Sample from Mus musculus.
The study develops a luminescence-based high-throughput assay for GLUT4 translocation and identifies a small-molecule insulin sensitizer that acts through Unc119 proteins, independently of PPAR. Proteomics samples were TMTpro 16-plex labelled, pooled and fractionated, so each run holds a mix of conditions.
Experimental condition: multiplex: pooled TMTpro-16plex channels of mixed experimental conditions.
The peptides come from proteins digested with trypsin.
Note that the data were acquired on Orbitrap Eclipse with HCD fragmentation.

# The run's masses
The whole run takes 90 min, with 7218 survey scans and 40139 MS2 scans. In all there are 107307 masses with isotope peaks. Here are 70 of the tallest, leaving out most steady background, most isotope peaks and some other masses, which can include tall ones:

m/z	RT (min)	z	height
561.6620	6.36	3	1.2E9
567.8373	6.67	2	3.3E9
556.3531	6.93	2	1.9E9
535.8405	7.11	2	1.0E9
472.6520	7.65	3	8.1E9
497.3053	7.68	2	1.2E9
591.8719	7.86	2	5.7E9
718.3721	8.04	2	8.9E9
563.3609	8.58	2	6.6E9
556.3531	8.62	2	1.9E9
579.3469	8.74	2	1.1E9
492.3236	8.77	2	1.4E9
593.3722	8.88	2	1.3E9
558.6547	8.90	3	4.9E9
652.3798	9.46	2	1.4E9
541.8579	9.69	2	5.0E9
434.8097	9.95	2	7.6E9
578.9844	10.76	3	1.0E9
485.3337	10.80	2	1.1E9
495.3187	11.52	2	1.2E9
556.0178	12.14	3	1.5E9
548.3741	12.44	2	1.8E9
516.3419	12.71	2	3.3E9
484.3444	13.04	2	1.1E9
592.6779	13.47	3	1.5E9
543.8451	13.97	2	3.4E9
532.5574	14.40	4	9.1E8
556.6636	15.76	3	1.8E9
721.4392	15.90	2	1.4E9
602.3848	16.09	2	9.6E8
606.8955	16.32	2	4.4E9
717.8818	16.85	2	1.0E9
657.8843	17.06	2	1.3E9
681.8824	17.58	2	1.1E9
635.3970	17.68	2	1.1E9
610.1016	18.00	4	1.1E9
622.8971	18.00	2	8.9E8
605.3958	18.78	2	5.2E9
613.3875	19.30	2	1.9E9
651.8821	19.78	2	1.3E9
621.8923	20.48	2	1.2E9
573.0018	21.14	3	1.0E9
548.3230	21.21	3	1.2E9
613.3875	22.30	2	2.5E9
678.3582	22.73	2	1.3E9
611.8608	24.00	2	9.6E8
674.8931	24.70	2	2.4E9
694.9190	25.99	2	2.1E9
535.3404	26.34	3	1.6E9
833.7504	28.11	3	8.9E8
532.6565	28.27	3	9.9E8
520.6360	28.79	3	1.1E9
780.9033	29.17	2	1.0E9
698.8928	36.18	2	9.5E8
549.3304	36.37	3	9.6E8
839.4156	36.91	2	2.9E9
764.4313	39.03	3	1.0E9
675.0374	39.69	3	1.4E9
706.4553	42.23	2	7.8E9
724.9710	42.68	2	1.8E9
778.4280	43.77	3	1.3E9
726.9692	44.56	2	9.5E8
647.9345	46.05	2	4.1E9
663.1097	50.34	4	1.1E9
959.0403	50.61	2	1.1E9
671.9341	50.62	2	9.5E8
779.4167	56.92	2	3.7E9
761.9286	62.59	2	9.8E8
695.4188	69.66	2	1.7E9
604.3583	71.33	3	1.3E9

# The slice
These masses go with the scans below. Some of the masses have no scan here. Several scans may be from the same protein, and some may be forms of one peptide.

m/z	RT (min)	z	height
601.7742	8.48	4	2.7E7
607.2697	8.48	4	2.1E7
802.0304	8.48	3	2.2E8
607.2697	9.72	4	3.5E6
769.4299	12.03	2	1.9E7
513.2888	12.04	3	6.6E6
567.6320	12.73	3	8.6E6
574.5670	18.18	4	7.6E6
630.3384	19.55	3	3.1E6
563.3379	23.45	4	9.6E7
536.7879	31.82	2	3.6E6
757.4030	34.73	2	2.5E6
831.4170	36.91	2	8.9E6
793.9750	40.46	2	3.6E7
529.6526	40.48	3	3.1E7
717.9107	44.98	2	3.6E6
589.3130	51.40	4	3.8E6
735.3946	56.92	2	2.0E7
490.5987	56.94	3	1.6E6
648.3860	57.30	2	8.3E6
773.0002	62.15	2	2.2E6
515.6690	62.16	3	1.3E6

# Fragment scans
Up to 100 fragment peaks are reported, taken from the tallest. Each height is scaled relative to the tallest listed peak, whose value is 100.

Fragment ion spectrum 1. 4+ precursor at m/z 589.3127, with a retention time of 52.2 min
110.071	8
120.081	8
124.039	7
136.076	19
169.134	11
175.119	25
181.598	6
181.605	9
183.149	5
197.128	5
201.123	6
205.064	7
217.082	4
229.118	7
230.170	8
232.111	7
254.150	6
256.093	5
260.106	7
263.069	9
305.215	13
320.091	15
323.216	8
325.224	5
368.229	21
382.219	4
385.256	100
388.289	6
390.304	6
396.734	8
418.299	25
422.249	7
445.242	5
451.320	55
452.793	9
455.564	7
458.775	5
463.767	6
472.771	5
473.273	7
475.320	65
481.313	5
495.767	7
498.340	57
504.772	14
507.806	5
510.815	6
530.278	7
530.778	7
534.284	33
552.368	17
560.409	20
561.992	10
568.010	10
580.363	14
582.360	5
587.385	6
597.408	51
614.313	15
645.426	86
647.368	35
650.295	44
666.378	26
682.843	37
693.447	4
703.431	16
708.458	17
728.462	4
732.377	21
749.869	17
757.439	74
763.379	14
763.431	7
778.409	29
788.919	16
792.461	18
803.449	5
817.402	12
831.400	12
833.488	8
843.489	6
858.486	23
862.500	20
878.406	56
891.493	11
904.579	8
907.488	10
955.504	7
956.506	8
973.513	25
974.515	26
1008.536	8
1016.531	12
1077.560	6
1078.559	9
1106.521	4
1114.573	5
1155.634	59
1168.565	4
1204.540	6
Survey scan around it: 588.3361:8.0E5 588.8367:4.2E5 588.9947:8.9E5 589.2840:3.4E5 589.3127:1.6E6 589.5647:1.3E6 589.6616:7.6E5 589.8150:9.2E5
Putative peptide: [+304.2071]-GGDLMLVHYEGYLEK[+304.2071] with a sodium ion in place of a proton (+21.982 Da) (unlocalised) (probable, 90%)
Assigned peaks: 110.071 = imm. H; 136.076 = imm. Y; 305.215 = tag ion; 451.320 = y1; 455.564 = y8^3; 534.284 = b3; 580.363 = y2; 614.313 = y7^2; 647.368 = b4; 682.843 = y8^2; 693.447 = y3; 732.377 = y9^2; 749.869 = b11^2; 778.409 = b5; 788.919 = y10^2; 831.400 = b12^2; 891.493 = b6

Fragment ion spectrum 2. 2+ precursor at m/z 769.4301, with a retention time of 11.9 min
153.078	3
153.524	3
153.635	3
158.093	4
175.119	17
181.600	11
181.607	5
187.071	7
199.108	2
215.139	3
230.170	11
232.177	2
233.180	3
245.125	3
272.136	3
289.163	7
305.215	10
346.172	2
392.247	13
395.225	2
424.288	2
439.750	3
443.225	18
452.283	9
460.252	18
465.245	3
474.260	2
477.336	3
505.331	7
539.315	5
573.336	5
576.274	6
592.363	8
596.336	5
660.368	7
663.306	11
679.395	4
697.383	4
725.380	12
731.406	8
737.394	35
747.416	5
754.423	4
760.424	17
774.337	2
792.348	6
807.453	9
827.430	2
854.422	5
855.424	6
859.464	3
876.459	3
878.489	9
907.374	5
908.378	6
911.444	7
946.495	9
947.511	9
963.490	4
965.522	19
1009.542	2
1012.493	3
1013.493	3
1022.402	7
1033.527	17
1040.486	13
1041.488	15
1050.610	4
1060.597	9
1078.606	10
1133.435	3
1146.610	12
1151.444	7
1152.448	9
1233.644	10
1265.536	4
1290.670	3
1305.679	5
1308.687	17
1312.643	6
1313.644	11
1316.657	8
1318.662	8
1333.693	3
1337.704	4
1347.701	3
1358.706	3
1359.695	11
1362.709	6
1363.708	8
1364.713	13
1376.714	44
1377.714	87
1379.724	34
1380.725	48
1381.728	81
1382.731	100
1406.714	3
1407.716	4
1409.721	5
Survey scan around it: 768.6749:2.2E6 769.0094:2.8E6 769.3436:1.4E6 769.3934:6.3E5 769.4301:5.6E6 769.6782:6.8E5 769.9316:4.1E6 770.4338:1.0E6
Putative peptide: [+304.2071]-SLSSQASLPTSR (confident, 99%)
Assigned peaks: 158.093 = y1-17; 175.119 = y1; 245.125 = y2-17; 305.215 = tag ion; 346.172 = y3-17; 392.247 = b1; 443.225 = y4-17; 460.252 = y4; 477.336 = a2; 505.331 = b2; 573.336 = y5; 592.363 = b3; 660.368 = y6; 679.395 = b4; 731.406 = y7; 760.424 = parent-18^2; 807.453 = b5; 859.464 = y8; 878.489 = b6; 946.495 = y9; 947.511 = b7-18; 965.522 = b7; 1033.527 = y10; 1050.610 = a8; 1060.597 = b8-18; 1078.606 = b8; 1146.610 = y11

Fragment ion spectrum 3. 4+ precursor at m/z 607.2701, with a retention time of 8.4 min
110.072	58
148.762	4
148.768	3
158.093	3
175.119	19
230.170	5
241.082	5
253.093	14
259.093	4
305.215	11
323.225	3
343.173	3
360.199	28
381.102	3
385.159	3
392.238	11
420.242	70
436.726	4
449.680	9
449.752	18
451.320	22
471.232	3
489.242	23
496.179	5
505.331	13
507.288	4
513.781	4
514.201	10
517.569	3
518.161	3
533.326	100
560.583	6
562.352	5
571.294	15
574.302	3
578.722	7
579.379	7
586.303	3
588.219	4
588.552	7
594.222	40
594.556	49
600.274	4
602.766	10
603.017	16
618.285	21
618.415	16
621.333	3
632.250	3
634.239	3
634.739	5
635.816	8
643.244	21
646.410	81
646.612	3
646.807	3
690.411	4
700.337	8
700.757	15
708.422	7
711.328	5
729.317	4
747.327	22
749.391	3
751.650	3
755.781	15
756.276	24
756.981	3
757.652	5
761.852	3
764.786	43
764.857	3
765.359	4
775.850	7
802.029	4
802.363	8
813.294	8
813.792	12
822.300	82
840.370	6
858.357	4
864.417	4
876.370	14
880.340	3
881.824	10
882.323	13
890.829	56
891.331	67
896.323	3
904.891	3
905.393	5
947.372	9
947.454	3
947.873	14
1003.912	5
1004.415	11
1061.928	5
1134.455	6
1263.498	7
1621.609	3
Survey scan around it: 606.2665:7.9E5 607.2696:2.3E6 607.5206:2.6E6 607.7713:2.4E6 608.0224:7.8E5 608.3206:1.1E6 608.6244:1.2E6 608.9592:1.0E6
Putative peptide: [+304.2071]-DLIHDQDEEEEEEEGQR with a sodium ion in place of a proton (+21.982 Da); the site is not settled (probable, 90%)
Assigned peaks: 110.072 = imm. H; 158.093 = y1-17; 175.119 = y1; 241.082 = int. EE-18; 253.093 = int. HD; 259.093 = int. EE; 305.215 = tag ion; 343.173 = y3-17; 360.199 = y3; 392.238 = b4^2; 420.242 = b1; 449.752 = b5^2; 471.232 = y4-18; 489.242 = y4; 496.179 = int. HDQD; 505.331 = a2; 513.781 = b6^2; 514.201 = y8^2; 533.326 = b2; 571.294 = b7^2; 578.722 = y9^2; 594.222 = y14^3; 594.556 = y14^3 isotope; 600.274 = y5-18; 602.766 = parent-18^4; 603.017 = parent-17^4; 618.285 = y5; 618.415 = a3; 634.239 = y10-18^2; 635.816 = b8^2; 643.244 = y10^2; 646.410 = b3; 700.337 = b9^2; 700.757 = y11^2; 729.317 = y6-18; 747.327 = y6; 755.781 = y12-18^2; 756.276 = y12-17^2; 764.786 = y12^2; 775.850 = b10^2; 813.294 = y13-18^2; 813.792 = y13-17^2; 822.300 = y13^2; 840.370 = b11^2; 858.357 = y7-18; 876.370 = y7; 881.824 = y14-18^2; 882.323 = y14-17^2; 890.829 = y14^2; 891.331 = y14^2 isotope; 904.891 = b12^2; 905.393 = b12^2 isotope; 947.372 = y15^2; 947.873 = y15^2 isotope; 1003.912 = y16^2

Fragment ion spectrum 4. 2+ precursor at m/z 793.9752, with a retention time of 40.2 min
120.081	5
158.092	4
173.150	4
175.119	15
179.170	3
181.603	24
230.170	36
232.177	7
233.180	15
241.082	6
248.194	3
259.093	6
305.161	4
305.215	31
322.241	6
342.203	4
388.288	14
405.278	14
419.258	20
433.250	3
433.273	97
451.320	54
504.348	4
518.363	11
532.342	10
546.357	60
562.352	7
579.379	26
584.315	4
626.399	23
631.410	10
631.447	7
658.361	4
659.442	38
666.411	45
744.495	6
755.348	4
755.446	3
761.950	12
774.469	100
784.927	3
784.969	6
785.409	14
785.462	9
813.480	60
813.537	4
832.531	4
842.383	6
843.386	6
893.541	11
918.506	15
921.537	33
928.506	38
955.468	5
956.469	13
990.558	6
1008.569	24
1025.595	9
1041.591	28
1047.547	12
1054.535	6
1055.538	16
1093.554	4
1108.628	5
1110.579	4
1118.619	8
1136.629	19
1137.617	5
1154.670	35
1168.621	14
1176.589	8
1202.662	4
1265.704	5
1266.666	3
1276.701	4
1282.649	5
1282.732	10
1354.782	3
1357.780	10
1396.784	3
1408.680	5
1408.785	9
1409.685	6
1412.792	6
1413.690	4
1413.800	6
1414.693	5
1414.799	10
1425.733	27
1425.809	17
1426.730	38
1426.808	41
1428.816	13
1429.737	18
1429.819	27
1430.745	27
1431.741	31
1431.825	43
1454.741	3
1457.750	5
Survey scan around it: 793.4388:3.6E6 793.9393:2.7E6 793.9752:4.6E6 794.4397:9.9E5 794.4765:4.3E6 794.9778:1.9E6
Putative peptide: [+304.2071]-QLLDFSQK[+304.2071] (confident, 99%)
Assigned peaks: 120.081 = imm. F; 305.215 = tag ion; 342.203 = int. LLD; 405.278 = a1; 433.273 = b1; 451.320 = y1; 518.363 = a2; 546.357 = b2; 562.352 = y2-17; 579.379 = y2; 631.447 = a3; 659.442 = b3; 666.411 = y3; 774.469 = b4; 784.969 = parent-18^2; 785.462 = parent-17^2; 813.480 = y4; 893.541 = a5; 921.537 = b5; 928.506 = y5; 990.558 = b6-18; 1008.569 = b6; 1041.591 = y6; 1108.628 = a7; 1118.619 = b7-18; 1136.629 = b7; 1154.670 = y7

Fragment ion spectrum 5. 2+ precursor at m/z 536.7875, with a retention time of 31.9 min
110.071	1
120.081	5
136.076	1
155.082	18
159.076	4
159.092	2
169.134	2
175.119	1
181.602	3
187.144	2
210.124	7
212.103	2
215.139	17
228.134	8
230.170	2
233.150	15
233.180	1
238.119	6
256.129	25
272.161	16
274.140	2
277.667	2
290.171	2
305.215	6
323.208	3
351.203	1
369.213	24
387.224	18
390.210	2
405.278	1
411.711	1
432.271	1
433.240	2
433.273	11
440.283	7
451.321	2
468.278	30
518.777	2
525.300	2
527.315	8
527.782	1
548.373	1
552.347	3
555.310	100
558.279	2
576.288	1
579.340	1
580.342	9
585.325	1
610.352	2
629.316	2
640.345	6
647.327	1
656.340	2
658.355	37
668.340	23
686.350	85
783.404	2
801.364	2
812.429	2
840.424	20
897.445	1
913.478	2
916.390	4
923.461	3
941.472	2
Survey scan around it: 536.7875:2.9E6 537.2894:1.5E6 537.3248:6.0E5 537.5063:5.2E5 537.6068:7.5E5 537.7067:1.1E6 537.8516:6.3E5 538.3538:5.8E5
Putative peptide: [+304.2071]-YSMPGTL (confident, 98%)
Assigned peaks: 136.076 = imm. Y; 155.082 = int. PG; 159.076 = int. GT; 215.139 = y2-18; 233.150 = y2; 238.119 = int. PGT-18; 256.129 = int. PGT; 272.161 = y3-18; 290.171 = y3; 305.215 = tag ion; 369.213 = y4-18; 387.224 = y4; 440.283 = a1; 468.278 = b1; 527.315 = a2; 527.782 = parent-18^2; 555.310 = b2; 658.355 = a3; 668.340 = b3-18; 686.350 = b3; 783.404 = b4; 812.429 = a5; 840.424 = b5; 913.478 = a6; 923.461 = b6-18; 941.472 = b6

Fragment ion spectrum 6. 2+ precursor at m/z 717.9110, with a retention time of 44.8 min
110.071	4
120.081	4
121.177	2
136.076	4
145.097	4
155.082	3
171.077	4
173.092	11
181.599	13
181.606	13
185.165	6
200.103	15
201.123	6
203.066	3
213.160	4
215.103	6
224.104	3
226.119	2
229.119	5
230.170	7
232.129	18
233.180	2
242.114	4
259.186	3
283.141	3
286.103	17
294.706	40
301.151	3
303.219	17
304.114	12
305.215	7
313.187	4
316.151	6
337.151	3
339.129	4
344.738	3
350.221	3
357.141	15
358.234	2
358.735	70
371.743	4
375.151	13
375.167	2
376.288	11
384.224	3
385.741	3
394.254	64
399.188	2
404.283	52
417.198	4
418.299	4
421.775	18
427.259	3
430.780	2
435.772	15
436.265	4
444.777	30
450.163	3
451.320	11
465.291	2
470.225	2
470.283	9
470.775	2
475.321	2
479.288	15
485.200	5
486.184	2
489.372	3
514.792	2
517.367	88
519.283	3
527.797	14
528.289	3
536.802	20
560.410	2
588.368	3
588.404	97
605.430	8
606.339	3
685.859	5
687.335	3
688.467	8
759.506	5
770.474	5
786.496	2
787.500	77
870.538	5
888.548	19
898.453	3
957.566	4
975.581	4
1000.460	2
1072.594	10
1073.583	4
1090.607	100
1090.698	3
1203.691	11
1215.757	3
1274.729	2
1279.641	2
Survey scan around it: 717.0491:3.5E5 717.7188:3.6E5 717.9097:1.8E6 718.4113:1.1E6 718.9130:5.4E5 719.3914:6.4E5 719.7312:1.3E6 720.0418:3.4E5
Putative peptide: [+304.2071]-VLAQATSDLVN (confident, 99%)
Assigned peaks: 145.097 = int. AT-28; 155.082 = int. AT-18; 173.092 = int. AT; 185.165 = int. LV-28; 200.103 = int. AQ; 201.123 = int. DL-28; 203.066 = int. SD; 213.160 = int. LV; 215.103 = y2-17; 229.119 = int. DL; 232.129 = y2; 283.141 = int. QAT-18; 286.103 = int. TSD-18; 301.151 = int. QAT; 304.114 = int. TSD; 305.215 = tag ion; 313.187 = int. LAQ; 316.151 = int. SDL; 375.151 = int. ATSD; 376.288 = a1; 384.224 = int. LAQA; 404.283 = b1; 417.198 = int. TSDL; 489.372 = a2; 517.367 = b2; 560.410 = a3; 588.404 = b3; 759.506 = a5; 770.474 = b5-17; 787.500 = b5; 870.538 = b6-18; 888.548 = b6; 957.566 = b7-18; 975.581 = b7; 1072.594 = b8-18; 1073.583 = b8-17; 1090.607 = b8; 1203.691 = b9

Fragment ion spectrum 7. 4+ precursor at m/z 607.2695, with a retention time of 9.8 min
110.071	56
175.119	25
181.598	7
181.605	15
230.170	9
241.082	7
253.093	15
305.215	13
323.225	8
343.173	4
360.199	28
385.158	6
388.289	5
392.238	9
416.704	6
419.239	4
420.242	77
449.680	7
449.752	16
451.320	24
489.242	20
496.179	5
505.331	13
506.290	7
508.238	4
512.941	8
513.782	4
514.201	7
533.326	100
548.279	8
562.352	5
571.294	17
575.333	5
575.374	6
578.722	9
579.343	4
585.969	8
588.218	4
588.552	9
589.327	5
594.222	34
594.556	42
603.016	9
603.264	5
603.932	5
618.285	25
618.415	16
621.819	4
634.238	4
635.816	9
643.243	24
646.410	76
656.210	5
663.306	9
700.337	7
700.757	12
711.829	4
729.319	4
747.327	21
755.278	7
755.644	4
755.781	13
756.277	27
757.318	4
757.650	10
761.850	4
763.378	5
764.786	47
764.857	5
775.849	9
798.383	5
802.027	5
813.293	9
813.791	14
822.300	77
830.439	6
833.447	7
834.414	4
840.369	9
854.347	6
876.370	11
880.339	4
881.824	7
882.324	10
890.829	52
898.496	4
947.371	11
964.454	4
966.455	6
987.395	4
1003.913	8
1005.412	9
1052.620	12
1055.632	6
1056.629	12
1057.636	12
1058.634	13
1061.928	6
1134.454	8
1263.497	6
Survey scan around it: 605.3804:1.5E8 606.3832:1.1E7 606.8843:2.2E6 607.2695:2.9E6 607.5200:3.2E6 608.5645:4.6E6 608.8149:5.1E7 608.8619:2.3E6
Same precursor as scan 3. The peaks in common include scan 3's y10^2, y11^2, y12^2, y13^2, y14^2, y14^3, y15^2 and y16^2.
Putative peptide: [+304.2071]-DLIHDQDEEEEEEEGQR with a sodium ion in place of a proton (+21.982 Da); the site is not settled (probable, 90%)
Assigned peaks: 110.071 = imm. H; 175.119 = y1; 253.093 = int. HD; 305.215 = tag ion; 343.173 = y3-17; 360.199 = y3; 392.238 = b4^2; 420.242 = b1; 449.752 = b5^2; 489.242 = y4; 496.179 = int. HDQD; 505.331 = a2; 513.782 = b6^2; 514.201 = y8^2; 533.326 = b2; 571.294 = b7^2; 578.722 = y9^2; 594.222 = y14^3; 594.556 = y14^3 isotope; 603.016 = parent-17^4; 603.264 = parent-17^4 isotope; 618.285 = y5; 618.415 = a3; 634.238 = y10-18^2; 635.816 = b8^2; 643.243 = y10^2; 646.410 = b3; 700.337 = b9^2; 700.757 = y11^2; 729.319 = y6-18; 747.327 = y6; 755.781 = y12-18^2; 756.277 = y12-17^2; 764.786 = y12^2; 775.849 = b10^2; 813.293 = y13-18^2; 813.791 = y13-17^2; 822.300 = y13^2; 840.369 = b11^2; 876.370 = y7; 881.824 = y14-18^2; 882.324 = y14-17^2; 890.829 = y14^2; 898.496 = b5; 947.371 = y15^2; 1003.913 = y16^2

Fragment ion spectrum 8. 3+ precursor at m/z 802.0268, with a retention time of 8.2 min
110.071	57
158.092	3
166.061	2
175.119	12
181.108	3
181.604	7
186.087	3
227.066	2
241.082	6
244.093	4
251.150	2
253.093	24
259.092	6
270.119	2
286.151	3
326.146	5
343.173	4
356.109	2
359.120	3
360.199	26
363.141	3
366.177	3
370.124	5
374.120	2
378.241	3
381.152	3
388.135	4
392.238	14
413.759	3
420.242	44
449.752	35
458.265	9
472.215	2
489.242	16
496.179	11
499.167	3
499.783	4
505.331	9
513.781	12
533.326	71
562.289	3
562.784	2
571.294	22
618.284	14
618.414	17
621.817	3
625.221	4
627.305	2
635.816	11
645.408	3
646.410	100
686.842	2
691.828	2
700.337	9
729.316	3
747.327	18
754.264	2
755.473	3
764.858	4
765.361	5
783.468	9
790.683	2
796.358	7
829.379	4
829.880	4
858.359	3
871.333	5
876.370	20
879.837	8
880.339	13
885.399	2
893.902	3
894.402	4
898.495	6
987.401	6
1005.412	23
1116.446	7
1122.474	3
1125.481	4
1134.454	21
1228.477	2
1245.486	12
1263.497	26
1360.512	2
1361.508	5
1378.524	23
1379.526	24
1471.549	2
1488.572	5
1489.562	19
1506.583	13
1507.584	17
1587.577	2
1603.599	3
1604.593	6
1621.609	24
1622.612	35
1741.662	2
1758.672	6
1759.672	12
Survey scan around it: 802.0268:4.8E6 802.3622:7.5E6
Compared with scan 7, this peptide measures about 21.99 Da lighter. Recurring here: that scan's b8^2, b9^2, y1, y3, y4, y5, y6 and y7. Shifted by that mass, divided by the ion's charge: that scan's b10^2 to 764.858, b11^2 to 829.379, y14^2 to 879.837.
Putative peptide: [+304.2071]-DLIHDQDEEEEEEEGQR (confident, 99%)
Assigned peaks: 110.071 = imm. H; 158.092 = y1-17; 175.119 = y1; 186.087 = int. GQ; 241.082 = int. EE-18; 244.093 = int. DQ; 251.150 = int. IH; 253.093 = int. HD; 259.092 = int. EE; 286.151 = y2-17; 343.173 = y3-17; 356.109 = int. DEE-18; 359.120 = int. DQD; 360.199 = y3; 366.177 = int. IHD; 370.124 = int. EEE-18; 374.120 = int. DEE; 381.152 = int. HDQ; 388.135 = int. EEE; 392.238 = b4^2; 420.242 = b1; 449.752 = b5^2; 472.215 = y4-17; 489.242 = y4; 496.179 = int. HDQD; 505.331 = a2; 513.781 = b6^2; 533.326 = b2; 562.289 = b7-18^2; 562.784 = b7-17^2; 571.294 = b7^2; 618.284 = y5; 618.414 = a3; 627.305 = b8-17^2; 635.816 = b8^2; 646.410 = b3; 691.828 = b9-17^2; 700.337 = b9^2; 729.316 = y6-18; 747.327 = y6; 755.473 = a4; 764.858 = b10^2; 765.361 = b10^2 isotope; 783.468 = b4; 796.358 = parent-17^3; 829.379 = b11^2; 829.880 = b11^2 isotope; 858.359 = y7-18; 871.333 = y14-17^2; 876.370 = y7; 879.837 = y14^2; 880.339 = y14^2 isotope; 893.902 = b12^2; 894.402 = b12^2 isotope; 898.495 = b5; 987.401 = y8-18; 1005.412 = y8; 1116.446 = y9-18; 1134.454 = y9; 1245.486 = y10-18; 1263.497 = y10; 1360.512 = y11-18; 1361.508 = y11-17; 1378.524 = y11; 1379.526 = y11 isotope; 1488.572 = y12-18; 1489.562 = y12-17; 1506.583 = y12; 1507.584 = y12 isotope; 1603.599 = y13-18; 1604.593 = y13-17; 1621.609 = y13; 1622.612 = y13 isotope; 1758.672 = y14; 1759.672 = y14 isotope

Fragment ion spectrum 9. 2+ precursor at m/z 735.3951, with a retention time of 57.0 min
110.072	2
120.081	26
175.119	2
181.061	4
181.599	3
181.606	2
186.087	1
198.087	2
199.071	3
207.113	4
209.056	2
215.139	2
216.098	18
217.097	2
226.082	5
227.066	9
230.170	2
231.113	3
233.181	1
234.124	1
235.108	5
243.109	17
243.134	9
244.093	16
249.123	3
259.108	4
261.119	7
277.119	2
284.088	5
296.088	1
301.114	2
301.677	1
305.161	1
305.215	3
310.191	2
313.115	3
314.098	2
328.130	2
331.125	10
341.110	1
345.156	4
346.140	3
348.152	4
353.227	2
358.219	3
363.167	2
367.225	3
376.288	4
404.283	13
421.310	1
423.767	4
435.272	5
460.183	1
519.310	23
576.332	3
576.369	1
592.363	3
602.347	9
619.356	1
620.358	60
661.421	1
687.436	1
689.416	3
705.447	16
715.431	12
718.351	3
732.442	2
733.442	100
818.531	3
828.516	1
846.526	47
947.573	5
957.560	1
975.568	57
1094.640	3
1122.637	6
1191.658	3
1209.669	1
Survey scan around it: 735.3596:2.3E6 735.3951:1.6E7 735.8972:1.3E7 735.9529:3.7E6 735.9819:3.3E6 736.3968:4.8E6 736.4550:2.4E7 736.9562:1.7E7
Putative peptide: [+304.2071]-VDTILEFSQN (confident, 99%)
Assigned peaks: 120.081 = imm. F; 198.087 = int. SQ-18; 207.113 = int. FS-28; 215.139 = int. TI; 216.098 = int. SQ; 217.097 = int. FS-18; 235.108 = int. FS; 243.109 = y2-18; 243.134 = int. LE; 244.093 = y2-17; 249.123 = int. EF-28; 259.108 = int. EF-18; 261.119 = y2; 277.119 = int. EF; 305.215 = tag ion; 331.125 = y3-17; 345.156 = int. FSQ-18; 348.152 = y3; 363.167 = int. FSQ; 376.288 = a1; 404.283 = b1; 519.310 = b2; 592.363 = a3; 602.347 = b3-18; 620.358 = b3; 705.447 = a4; 715.431 = b4-18; 733.442 = b4; 818.531 = a5; 828.516 = b5-18; 846.526 = b5; 947.573 = a6; 957.560 = b6-18; 975.568 = b6; 1094.640 = a7; 1122.637 = b7; 1191.658 = b8-18; 1209.669 = b8

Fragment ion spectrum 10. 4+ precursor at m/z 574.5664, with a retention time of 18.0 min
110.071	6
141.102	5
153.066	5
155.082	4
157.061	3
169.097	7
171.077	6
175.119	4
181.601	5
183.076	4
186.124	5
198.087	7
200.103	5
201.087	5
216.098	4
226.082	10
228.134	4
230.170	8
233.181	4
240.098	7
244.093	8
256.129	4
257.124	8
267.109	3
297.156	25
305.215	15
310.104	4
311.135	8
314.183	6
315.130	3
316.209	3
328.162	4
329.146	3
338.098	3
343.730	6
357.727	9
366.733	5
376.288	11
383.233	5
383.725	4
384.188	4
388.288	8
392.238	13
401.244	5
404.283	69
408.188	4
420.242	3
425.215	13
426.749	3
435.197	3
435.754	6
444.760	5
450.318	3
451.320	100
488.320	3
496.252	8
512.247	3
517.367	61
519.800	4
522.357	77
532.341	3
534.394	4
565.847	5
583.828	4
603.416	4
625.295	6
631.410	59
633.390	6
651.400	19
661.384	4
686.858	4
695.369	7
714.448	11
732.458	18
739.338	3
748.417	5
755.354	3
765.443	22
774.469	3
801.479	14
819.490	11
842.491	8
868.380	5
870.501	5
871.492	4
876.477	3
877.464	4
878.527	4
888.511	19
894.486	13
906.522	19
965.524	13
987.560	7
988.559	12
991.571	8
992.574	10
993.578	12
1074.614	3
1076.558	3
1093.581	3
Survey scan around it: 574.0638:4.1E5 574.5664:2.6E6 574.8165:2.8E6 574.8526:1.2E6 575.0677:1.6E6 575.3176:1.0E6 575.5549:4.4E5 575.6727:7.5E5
Putative peptide: [+304.2071]-VLNTSSPAQQAENEAK[+304.2071] (confident, 99%)
Assigned peaks: 141.102 = int. PA-28; 169.097 = int. PA; 183.076 = int. AE-18; 198.087 = int. NT-18; 200.103 = int. AQ; 201.087 = int. AE; 216.098 = int. NT; 226.082 = int. EN-18; 228.134 = int. LN; 244.093 = int. EN; 256.129 = int. SPA; 257.124 = int. QQ; 297.156 = int. PAQ; 305.215 = tag ion; 311.135 = int. QAE-18; 315.130 = int. AEN; 328.162 = int. AQQ; 329.146 = int. QAE; 376.288 = a1; 384.188 = int. SPAQ; 404.283 = b1; 425.215 = int. PAQQ; 451.320 = y1; 496.252 = int. PAQQA; 517.367 = b2; 522.357 = y2; 603.416 = a3; 625.295 = int. PAQQAE; 631.410 = b3; 633.390 = y3-18; 651.400 = y3; 686.858 = y10-17^2; 695.369 = y10^2; 714.448 = b4-18; 732.458 = b4; 748.417 = y4-17; 765.443 = y4; 801.479 = b5-18; 819.490 = b5; 876.477 = y5-18; 877.464 = y5-17; 878.527 = a6; 888.511 = b6-18; 894.486 = y5; 906.522 = b6; 965.524 = y6; 1074.614 = b8; 1076.558 = y7-17; 1093.581 = y7

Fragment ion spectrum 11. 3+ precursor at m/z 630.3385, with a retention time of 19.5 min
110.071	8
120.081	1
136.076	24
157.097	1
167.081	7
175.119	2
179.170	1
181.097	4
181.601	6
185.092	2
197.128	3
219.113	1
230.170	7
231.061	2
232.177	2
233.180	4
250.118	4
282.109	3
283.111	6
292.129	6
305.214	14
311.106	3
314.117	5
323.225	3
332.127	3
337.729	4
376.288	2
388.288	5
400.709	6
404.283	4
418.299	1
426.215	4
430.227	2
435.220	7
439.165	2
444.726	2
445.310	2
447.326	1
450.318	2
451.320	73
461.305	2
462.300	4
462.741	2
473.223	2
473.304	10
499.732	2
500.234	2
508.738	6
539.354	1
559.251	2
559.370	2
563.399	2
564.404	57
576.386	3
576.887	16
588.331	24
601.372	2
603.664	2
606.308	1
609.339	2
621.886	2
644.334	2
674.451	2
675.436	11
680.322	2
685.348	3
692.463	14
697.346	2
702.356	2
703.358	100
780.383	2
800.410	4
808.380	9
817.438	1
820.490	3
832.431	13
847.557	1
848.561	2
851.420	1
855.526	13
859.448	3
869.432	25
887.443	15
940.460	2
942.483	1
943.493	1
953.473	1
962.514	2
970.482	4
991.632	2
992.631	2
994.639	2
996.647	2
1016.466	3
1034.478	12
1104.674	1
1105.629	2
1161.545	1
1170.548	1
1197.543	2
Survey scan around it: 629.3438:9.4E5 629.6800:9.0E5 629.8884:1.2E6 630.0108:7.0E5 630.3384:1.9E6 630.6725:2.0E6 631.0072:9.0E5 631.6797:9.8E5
Putative peptide: [+304.2071]-PADDPSM[+15.9949]YQLK[+304.2071] (confident, 99%)
Assigned peaks: 136.076 = imm. Y; 157.097 = int. PS-28; 167.081 = int. PS-18; 185.092 = int. PS; 231.061 = int. DD; 283.111 = int. M[+15.9949]Y-28; 292.129 = int. YQ; 305.214 = tag ion; 311.106 = int. M[+15.9949]Y; 314.117 = int. PSM[+15.9949]-18; 332.127 = int. PSM[+15.9949]; 439.165 = int. M[+15.9949]YQ; 445.310 = a2; 451.320 = y1; 473.304 = b2; 564.404 = y2; 588.331 = b3; 674.451 = y3-18; 675.436 = y3-17; 685.348 = b4-18; 692.463 = y3; 703.358 = b4; 800.410 = b5; 855.526 = y4; 859.448 = a6; 869.432 = b6-18; 887.443 = b6; 970.482 = b7-64; 1016.466 = b7-18; 1034.478 = b7; 1197.543 = b8

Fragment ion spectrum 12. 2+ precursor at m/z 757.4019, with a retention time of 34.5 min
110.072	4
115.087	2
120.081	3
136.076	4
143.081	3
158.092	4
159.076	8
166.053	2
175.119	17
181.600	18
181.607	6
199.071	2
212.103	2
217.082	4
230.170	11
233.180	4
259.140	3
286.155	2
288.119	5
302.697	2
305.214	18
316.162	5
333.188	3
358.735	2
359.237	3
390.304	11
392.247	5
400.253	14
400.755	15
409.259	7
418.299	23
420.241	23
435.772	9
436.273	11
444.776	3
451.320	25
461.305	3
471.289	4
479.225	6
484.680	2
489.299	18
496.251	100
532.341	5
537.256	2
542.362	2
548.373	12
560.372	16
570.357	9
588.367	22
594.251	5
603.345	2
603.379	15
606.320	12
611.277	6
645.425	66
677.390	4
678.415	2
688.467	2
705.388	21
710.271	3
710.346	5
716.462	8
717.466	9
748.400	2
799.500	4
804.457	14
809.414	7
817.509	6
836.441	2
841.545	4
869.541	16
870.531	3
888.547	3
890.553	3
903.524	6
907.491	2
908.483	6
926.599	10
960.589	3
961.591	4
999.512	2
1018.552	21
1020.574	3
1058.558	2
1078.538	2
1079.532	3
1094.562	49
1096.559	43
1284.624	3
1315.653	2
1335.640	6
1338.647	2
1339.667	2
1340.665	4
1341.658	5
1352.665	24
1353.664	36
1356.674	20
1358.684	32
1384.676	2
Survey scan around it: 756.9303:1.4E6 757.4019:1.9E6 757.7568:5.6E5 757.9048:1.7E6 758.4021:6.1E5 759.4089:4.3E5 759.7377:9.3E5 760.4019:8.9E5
Putative peptide: [+304.2071]-DWVVVDYGTR (confident, 99%)
Assigned peaks: 136.076 = imm. Y; 158.092 = y1-17; 175.119 = y1; 259.140 = y2-17; 305.214 = tag ion; 316.162 = y3-17; 333.188 = y3; 392.247 = a1; 420.241 = b1; 479.225 = y4-17; 496.251 = y4; 594.251 = y5-17; 606.320 = b2; 611.277 = y5; 677.390 = a3; 705.388 = b3; 710.346 = y6; 748.400 = parent-18^2; 804.457 = b4; 809.414 = y7; 903.524 = b5; 908.483 = y8; 1018.552 = b6; 1094.562 = y9

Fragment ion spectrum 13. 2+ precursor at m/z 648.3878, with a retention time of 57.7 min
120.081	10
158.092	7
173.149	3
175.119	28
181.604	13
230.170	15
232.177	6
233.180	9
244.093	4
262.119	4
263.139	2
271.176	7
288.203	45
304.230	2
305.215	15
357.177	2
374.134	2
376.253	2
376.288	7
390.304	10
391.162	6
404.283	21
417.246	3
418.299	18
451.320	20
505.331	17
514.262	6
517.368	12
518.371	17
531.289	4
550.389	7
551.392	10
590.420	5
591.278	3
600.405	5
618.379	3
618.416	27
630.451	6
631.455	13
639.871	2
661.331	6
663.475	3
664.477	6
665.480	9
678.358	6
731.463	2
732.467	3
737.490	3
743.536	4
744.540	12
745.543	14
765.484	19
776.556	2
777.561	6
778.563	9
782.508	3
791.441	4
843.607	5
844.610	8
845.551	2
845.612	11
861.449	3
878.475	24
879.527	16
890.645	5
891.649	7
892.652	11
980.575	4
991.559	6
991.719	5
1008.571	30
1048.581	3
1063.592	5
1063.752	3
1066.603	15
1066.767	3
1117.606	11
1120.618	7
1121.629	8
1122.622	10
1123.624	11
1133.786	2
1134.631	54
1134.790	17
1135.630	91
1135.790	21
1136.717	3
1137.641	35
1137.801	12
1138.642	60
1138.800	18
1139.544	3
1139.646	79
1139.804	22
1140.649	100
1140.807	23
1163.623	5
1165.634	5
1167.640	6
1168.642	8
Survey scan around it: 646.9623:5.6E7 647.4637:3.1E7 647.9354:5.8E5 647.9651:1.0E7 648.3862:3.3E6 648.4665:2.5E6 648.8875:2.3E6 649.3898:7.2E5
Putative peptide: [+304.2071]-LSIFNELR (confident, 99%)
Assigned peaks: 120.081 = imm. F; 158.092 = y1-17; 175.119 = y1; 271.176 = y2-17; 288.203 = y2; 305.215 = tag ion; 357.177 = int. NEL; 390.304 = a1; 391.162 = int. FNE; 417.246 = y3; 418.299 = b1; 505.331 = b2; 514.262 = y4-17; 531.289 = y4; 590.420 = a3; 600.405 = b3-18; 618.416 = b3; 639.871 = parent-17^2; 661.331 = y5-17; 678.358 = y5; 737.490 = a4; 765.484 = b4; 791.441 = y6; 861.449 = y7-17; 878.475 = y7; 879.527 = b5; 980.575 = a6; 1008.571 = b6

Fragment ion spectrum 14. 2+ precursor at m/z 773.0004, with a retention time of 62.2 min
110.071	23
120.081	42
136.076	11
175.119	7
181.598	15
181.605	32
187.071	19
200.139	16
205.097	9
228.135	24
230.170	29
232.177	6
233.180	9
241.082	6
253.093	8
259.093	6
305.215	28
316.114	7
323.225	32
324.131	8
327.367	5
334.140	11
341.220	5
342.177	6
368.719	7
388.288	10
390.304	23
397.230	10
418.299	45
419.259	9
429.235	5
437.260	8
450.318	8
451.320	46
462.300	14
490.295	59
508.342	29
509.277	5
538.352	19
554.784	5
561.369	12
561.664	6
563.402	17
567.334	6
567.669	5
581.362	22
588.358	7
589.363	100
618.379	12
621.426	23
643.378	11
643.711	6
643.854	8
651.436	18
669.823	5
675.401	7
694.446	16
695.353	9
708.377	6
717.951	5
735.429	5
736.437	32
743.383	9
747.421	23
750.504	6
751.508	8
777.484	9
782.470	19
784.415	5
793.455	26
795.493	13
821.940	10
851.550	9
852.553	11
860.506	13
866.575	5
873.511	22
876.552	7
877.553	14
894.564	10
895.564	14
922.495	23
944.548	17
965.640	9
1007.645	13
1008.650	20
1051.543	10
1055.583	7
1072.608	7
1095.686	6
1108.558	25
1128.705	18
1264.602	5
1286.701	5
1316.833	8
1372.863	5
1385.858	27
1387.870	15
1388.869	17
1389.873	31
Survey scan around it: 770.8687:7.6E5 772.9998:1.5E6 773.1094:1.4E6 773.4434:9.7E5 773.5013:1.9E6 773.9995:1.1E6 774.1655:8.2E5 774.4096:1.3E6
Putative peptide: [+304.2071]-LYLTVLSK[+304.2071] (confident, 99%)
Assigned peaks: 136.076 = imm. Y; 305.215 = tag ion; 390.304 = a1; 418.299 = b1; 451.320 = y1; 538.352 = y2; 581.362 = b2; 651.436 = y3; 694.446 = b3; 750.504 = y4; 777.484 = b4-18; 795.493 = b4; 851.550 = y5; 876.552 = b5-18; 894.564 = b5; 1007.645 = b6

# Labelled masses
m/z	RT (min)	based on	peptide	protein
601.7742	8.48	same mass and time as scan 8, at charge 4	[+304.2071]-DLIHDQDEEEEEEEGQR	Nsfl1c
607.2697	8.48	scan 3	[+304.2071]-DLIHDQDEEEEEEEGQR + a sodium ion in place of a proton (+21.982 Da) (site open)	Nsfl1c
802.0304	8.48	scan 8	[+304.2071]-DLIHDQDEEEEEEEGQR	Nsfl1c
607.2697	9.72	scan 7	[+304.2071]-DLIHDQDEEEEEEEGQR + a sodium ion in place of a proton (+21.982 Da) (site open)	Nsfl1c
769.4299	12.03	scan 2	[+304.2071]-SLSSQASLPTSR	Pdlim2
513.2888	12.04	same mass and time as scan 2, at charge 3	[+304.2071]-SLSSQASLPTSR	Pdlim2
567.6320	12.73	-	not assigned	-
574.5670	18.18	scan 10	[+304.2071]-VLNTSSPAQQAENEAK[+304.2071]	Nsfl1c
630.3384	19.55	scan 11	[+304.2071]-PADDPSM[+15.9949]YQLK[+304.2071]	Tln2
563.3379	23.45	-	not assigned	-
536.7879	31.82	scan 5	[+304.2071]-YSMPGTL	Pdlim2
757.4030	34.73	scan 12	[+304.2071]-DWVVVDYGTR	Man2a1
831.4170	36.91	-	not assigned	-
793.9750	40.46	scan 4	[+304.2071]-QLLDFSQK[+304.2071]	Xpo1
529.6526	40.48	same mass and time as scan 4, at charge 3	[+304.2071]-QLLDFSQK[+304.2071]	Xpo1
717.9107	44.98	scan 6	[+304.2071]-VLAQATSDLVN	Tln2
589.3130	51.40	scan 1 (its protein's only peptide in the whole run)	[+304.2071]-GGDLMLVHYEGYLEK[+304.2071] with a sodium ion in place of a proton (+21.982 Da) (unlocalised)	Fkbp14 (rests on one peptide)
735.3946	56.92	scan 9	[+304.2071]-VDTILEFSQN	Xpo1
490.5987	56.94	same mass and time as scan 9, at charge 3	[+304.2071]-VDTILEFSQN	Xpo1
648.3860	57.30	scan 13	[+304.2071]-LSIFNELR	Cdc23
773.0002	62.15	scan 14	[+304.2071]-LYLTVLSK[+304.2071]	Xpo1
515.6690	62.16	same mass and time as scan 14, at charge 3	[+304.2071]-LYLTVLSK[+304.2071]	Xpo1

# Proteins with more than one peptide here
- Scans 2 and 5: 2 peptides of PDZ and LIM domain protein 2 (Pdlim2, Q8R1G6). These scans cover residues 261-272 and 339-345 of its 349 residues.
- Scans 3, 7, 8 and 10: 2 peptides of NSFL1 cofactor p47 (Nsfl1c, Q9CZ44). These scans cover residues 77-93 and 267-282 of its 370 residues.
- Scans 4, 9 and 14: 3 peptides of Exportin-1 (Xpo1, Q6P5F9). These scans cover residues 15-22, 63-72 and 408-415 of its 1071 residues.
- Scans 6 and 11: 2 peptides of Talin-2 (Tln2, Q71LX4). These scans cover residues 832-842 and 2017-2027 of its 2375 residues.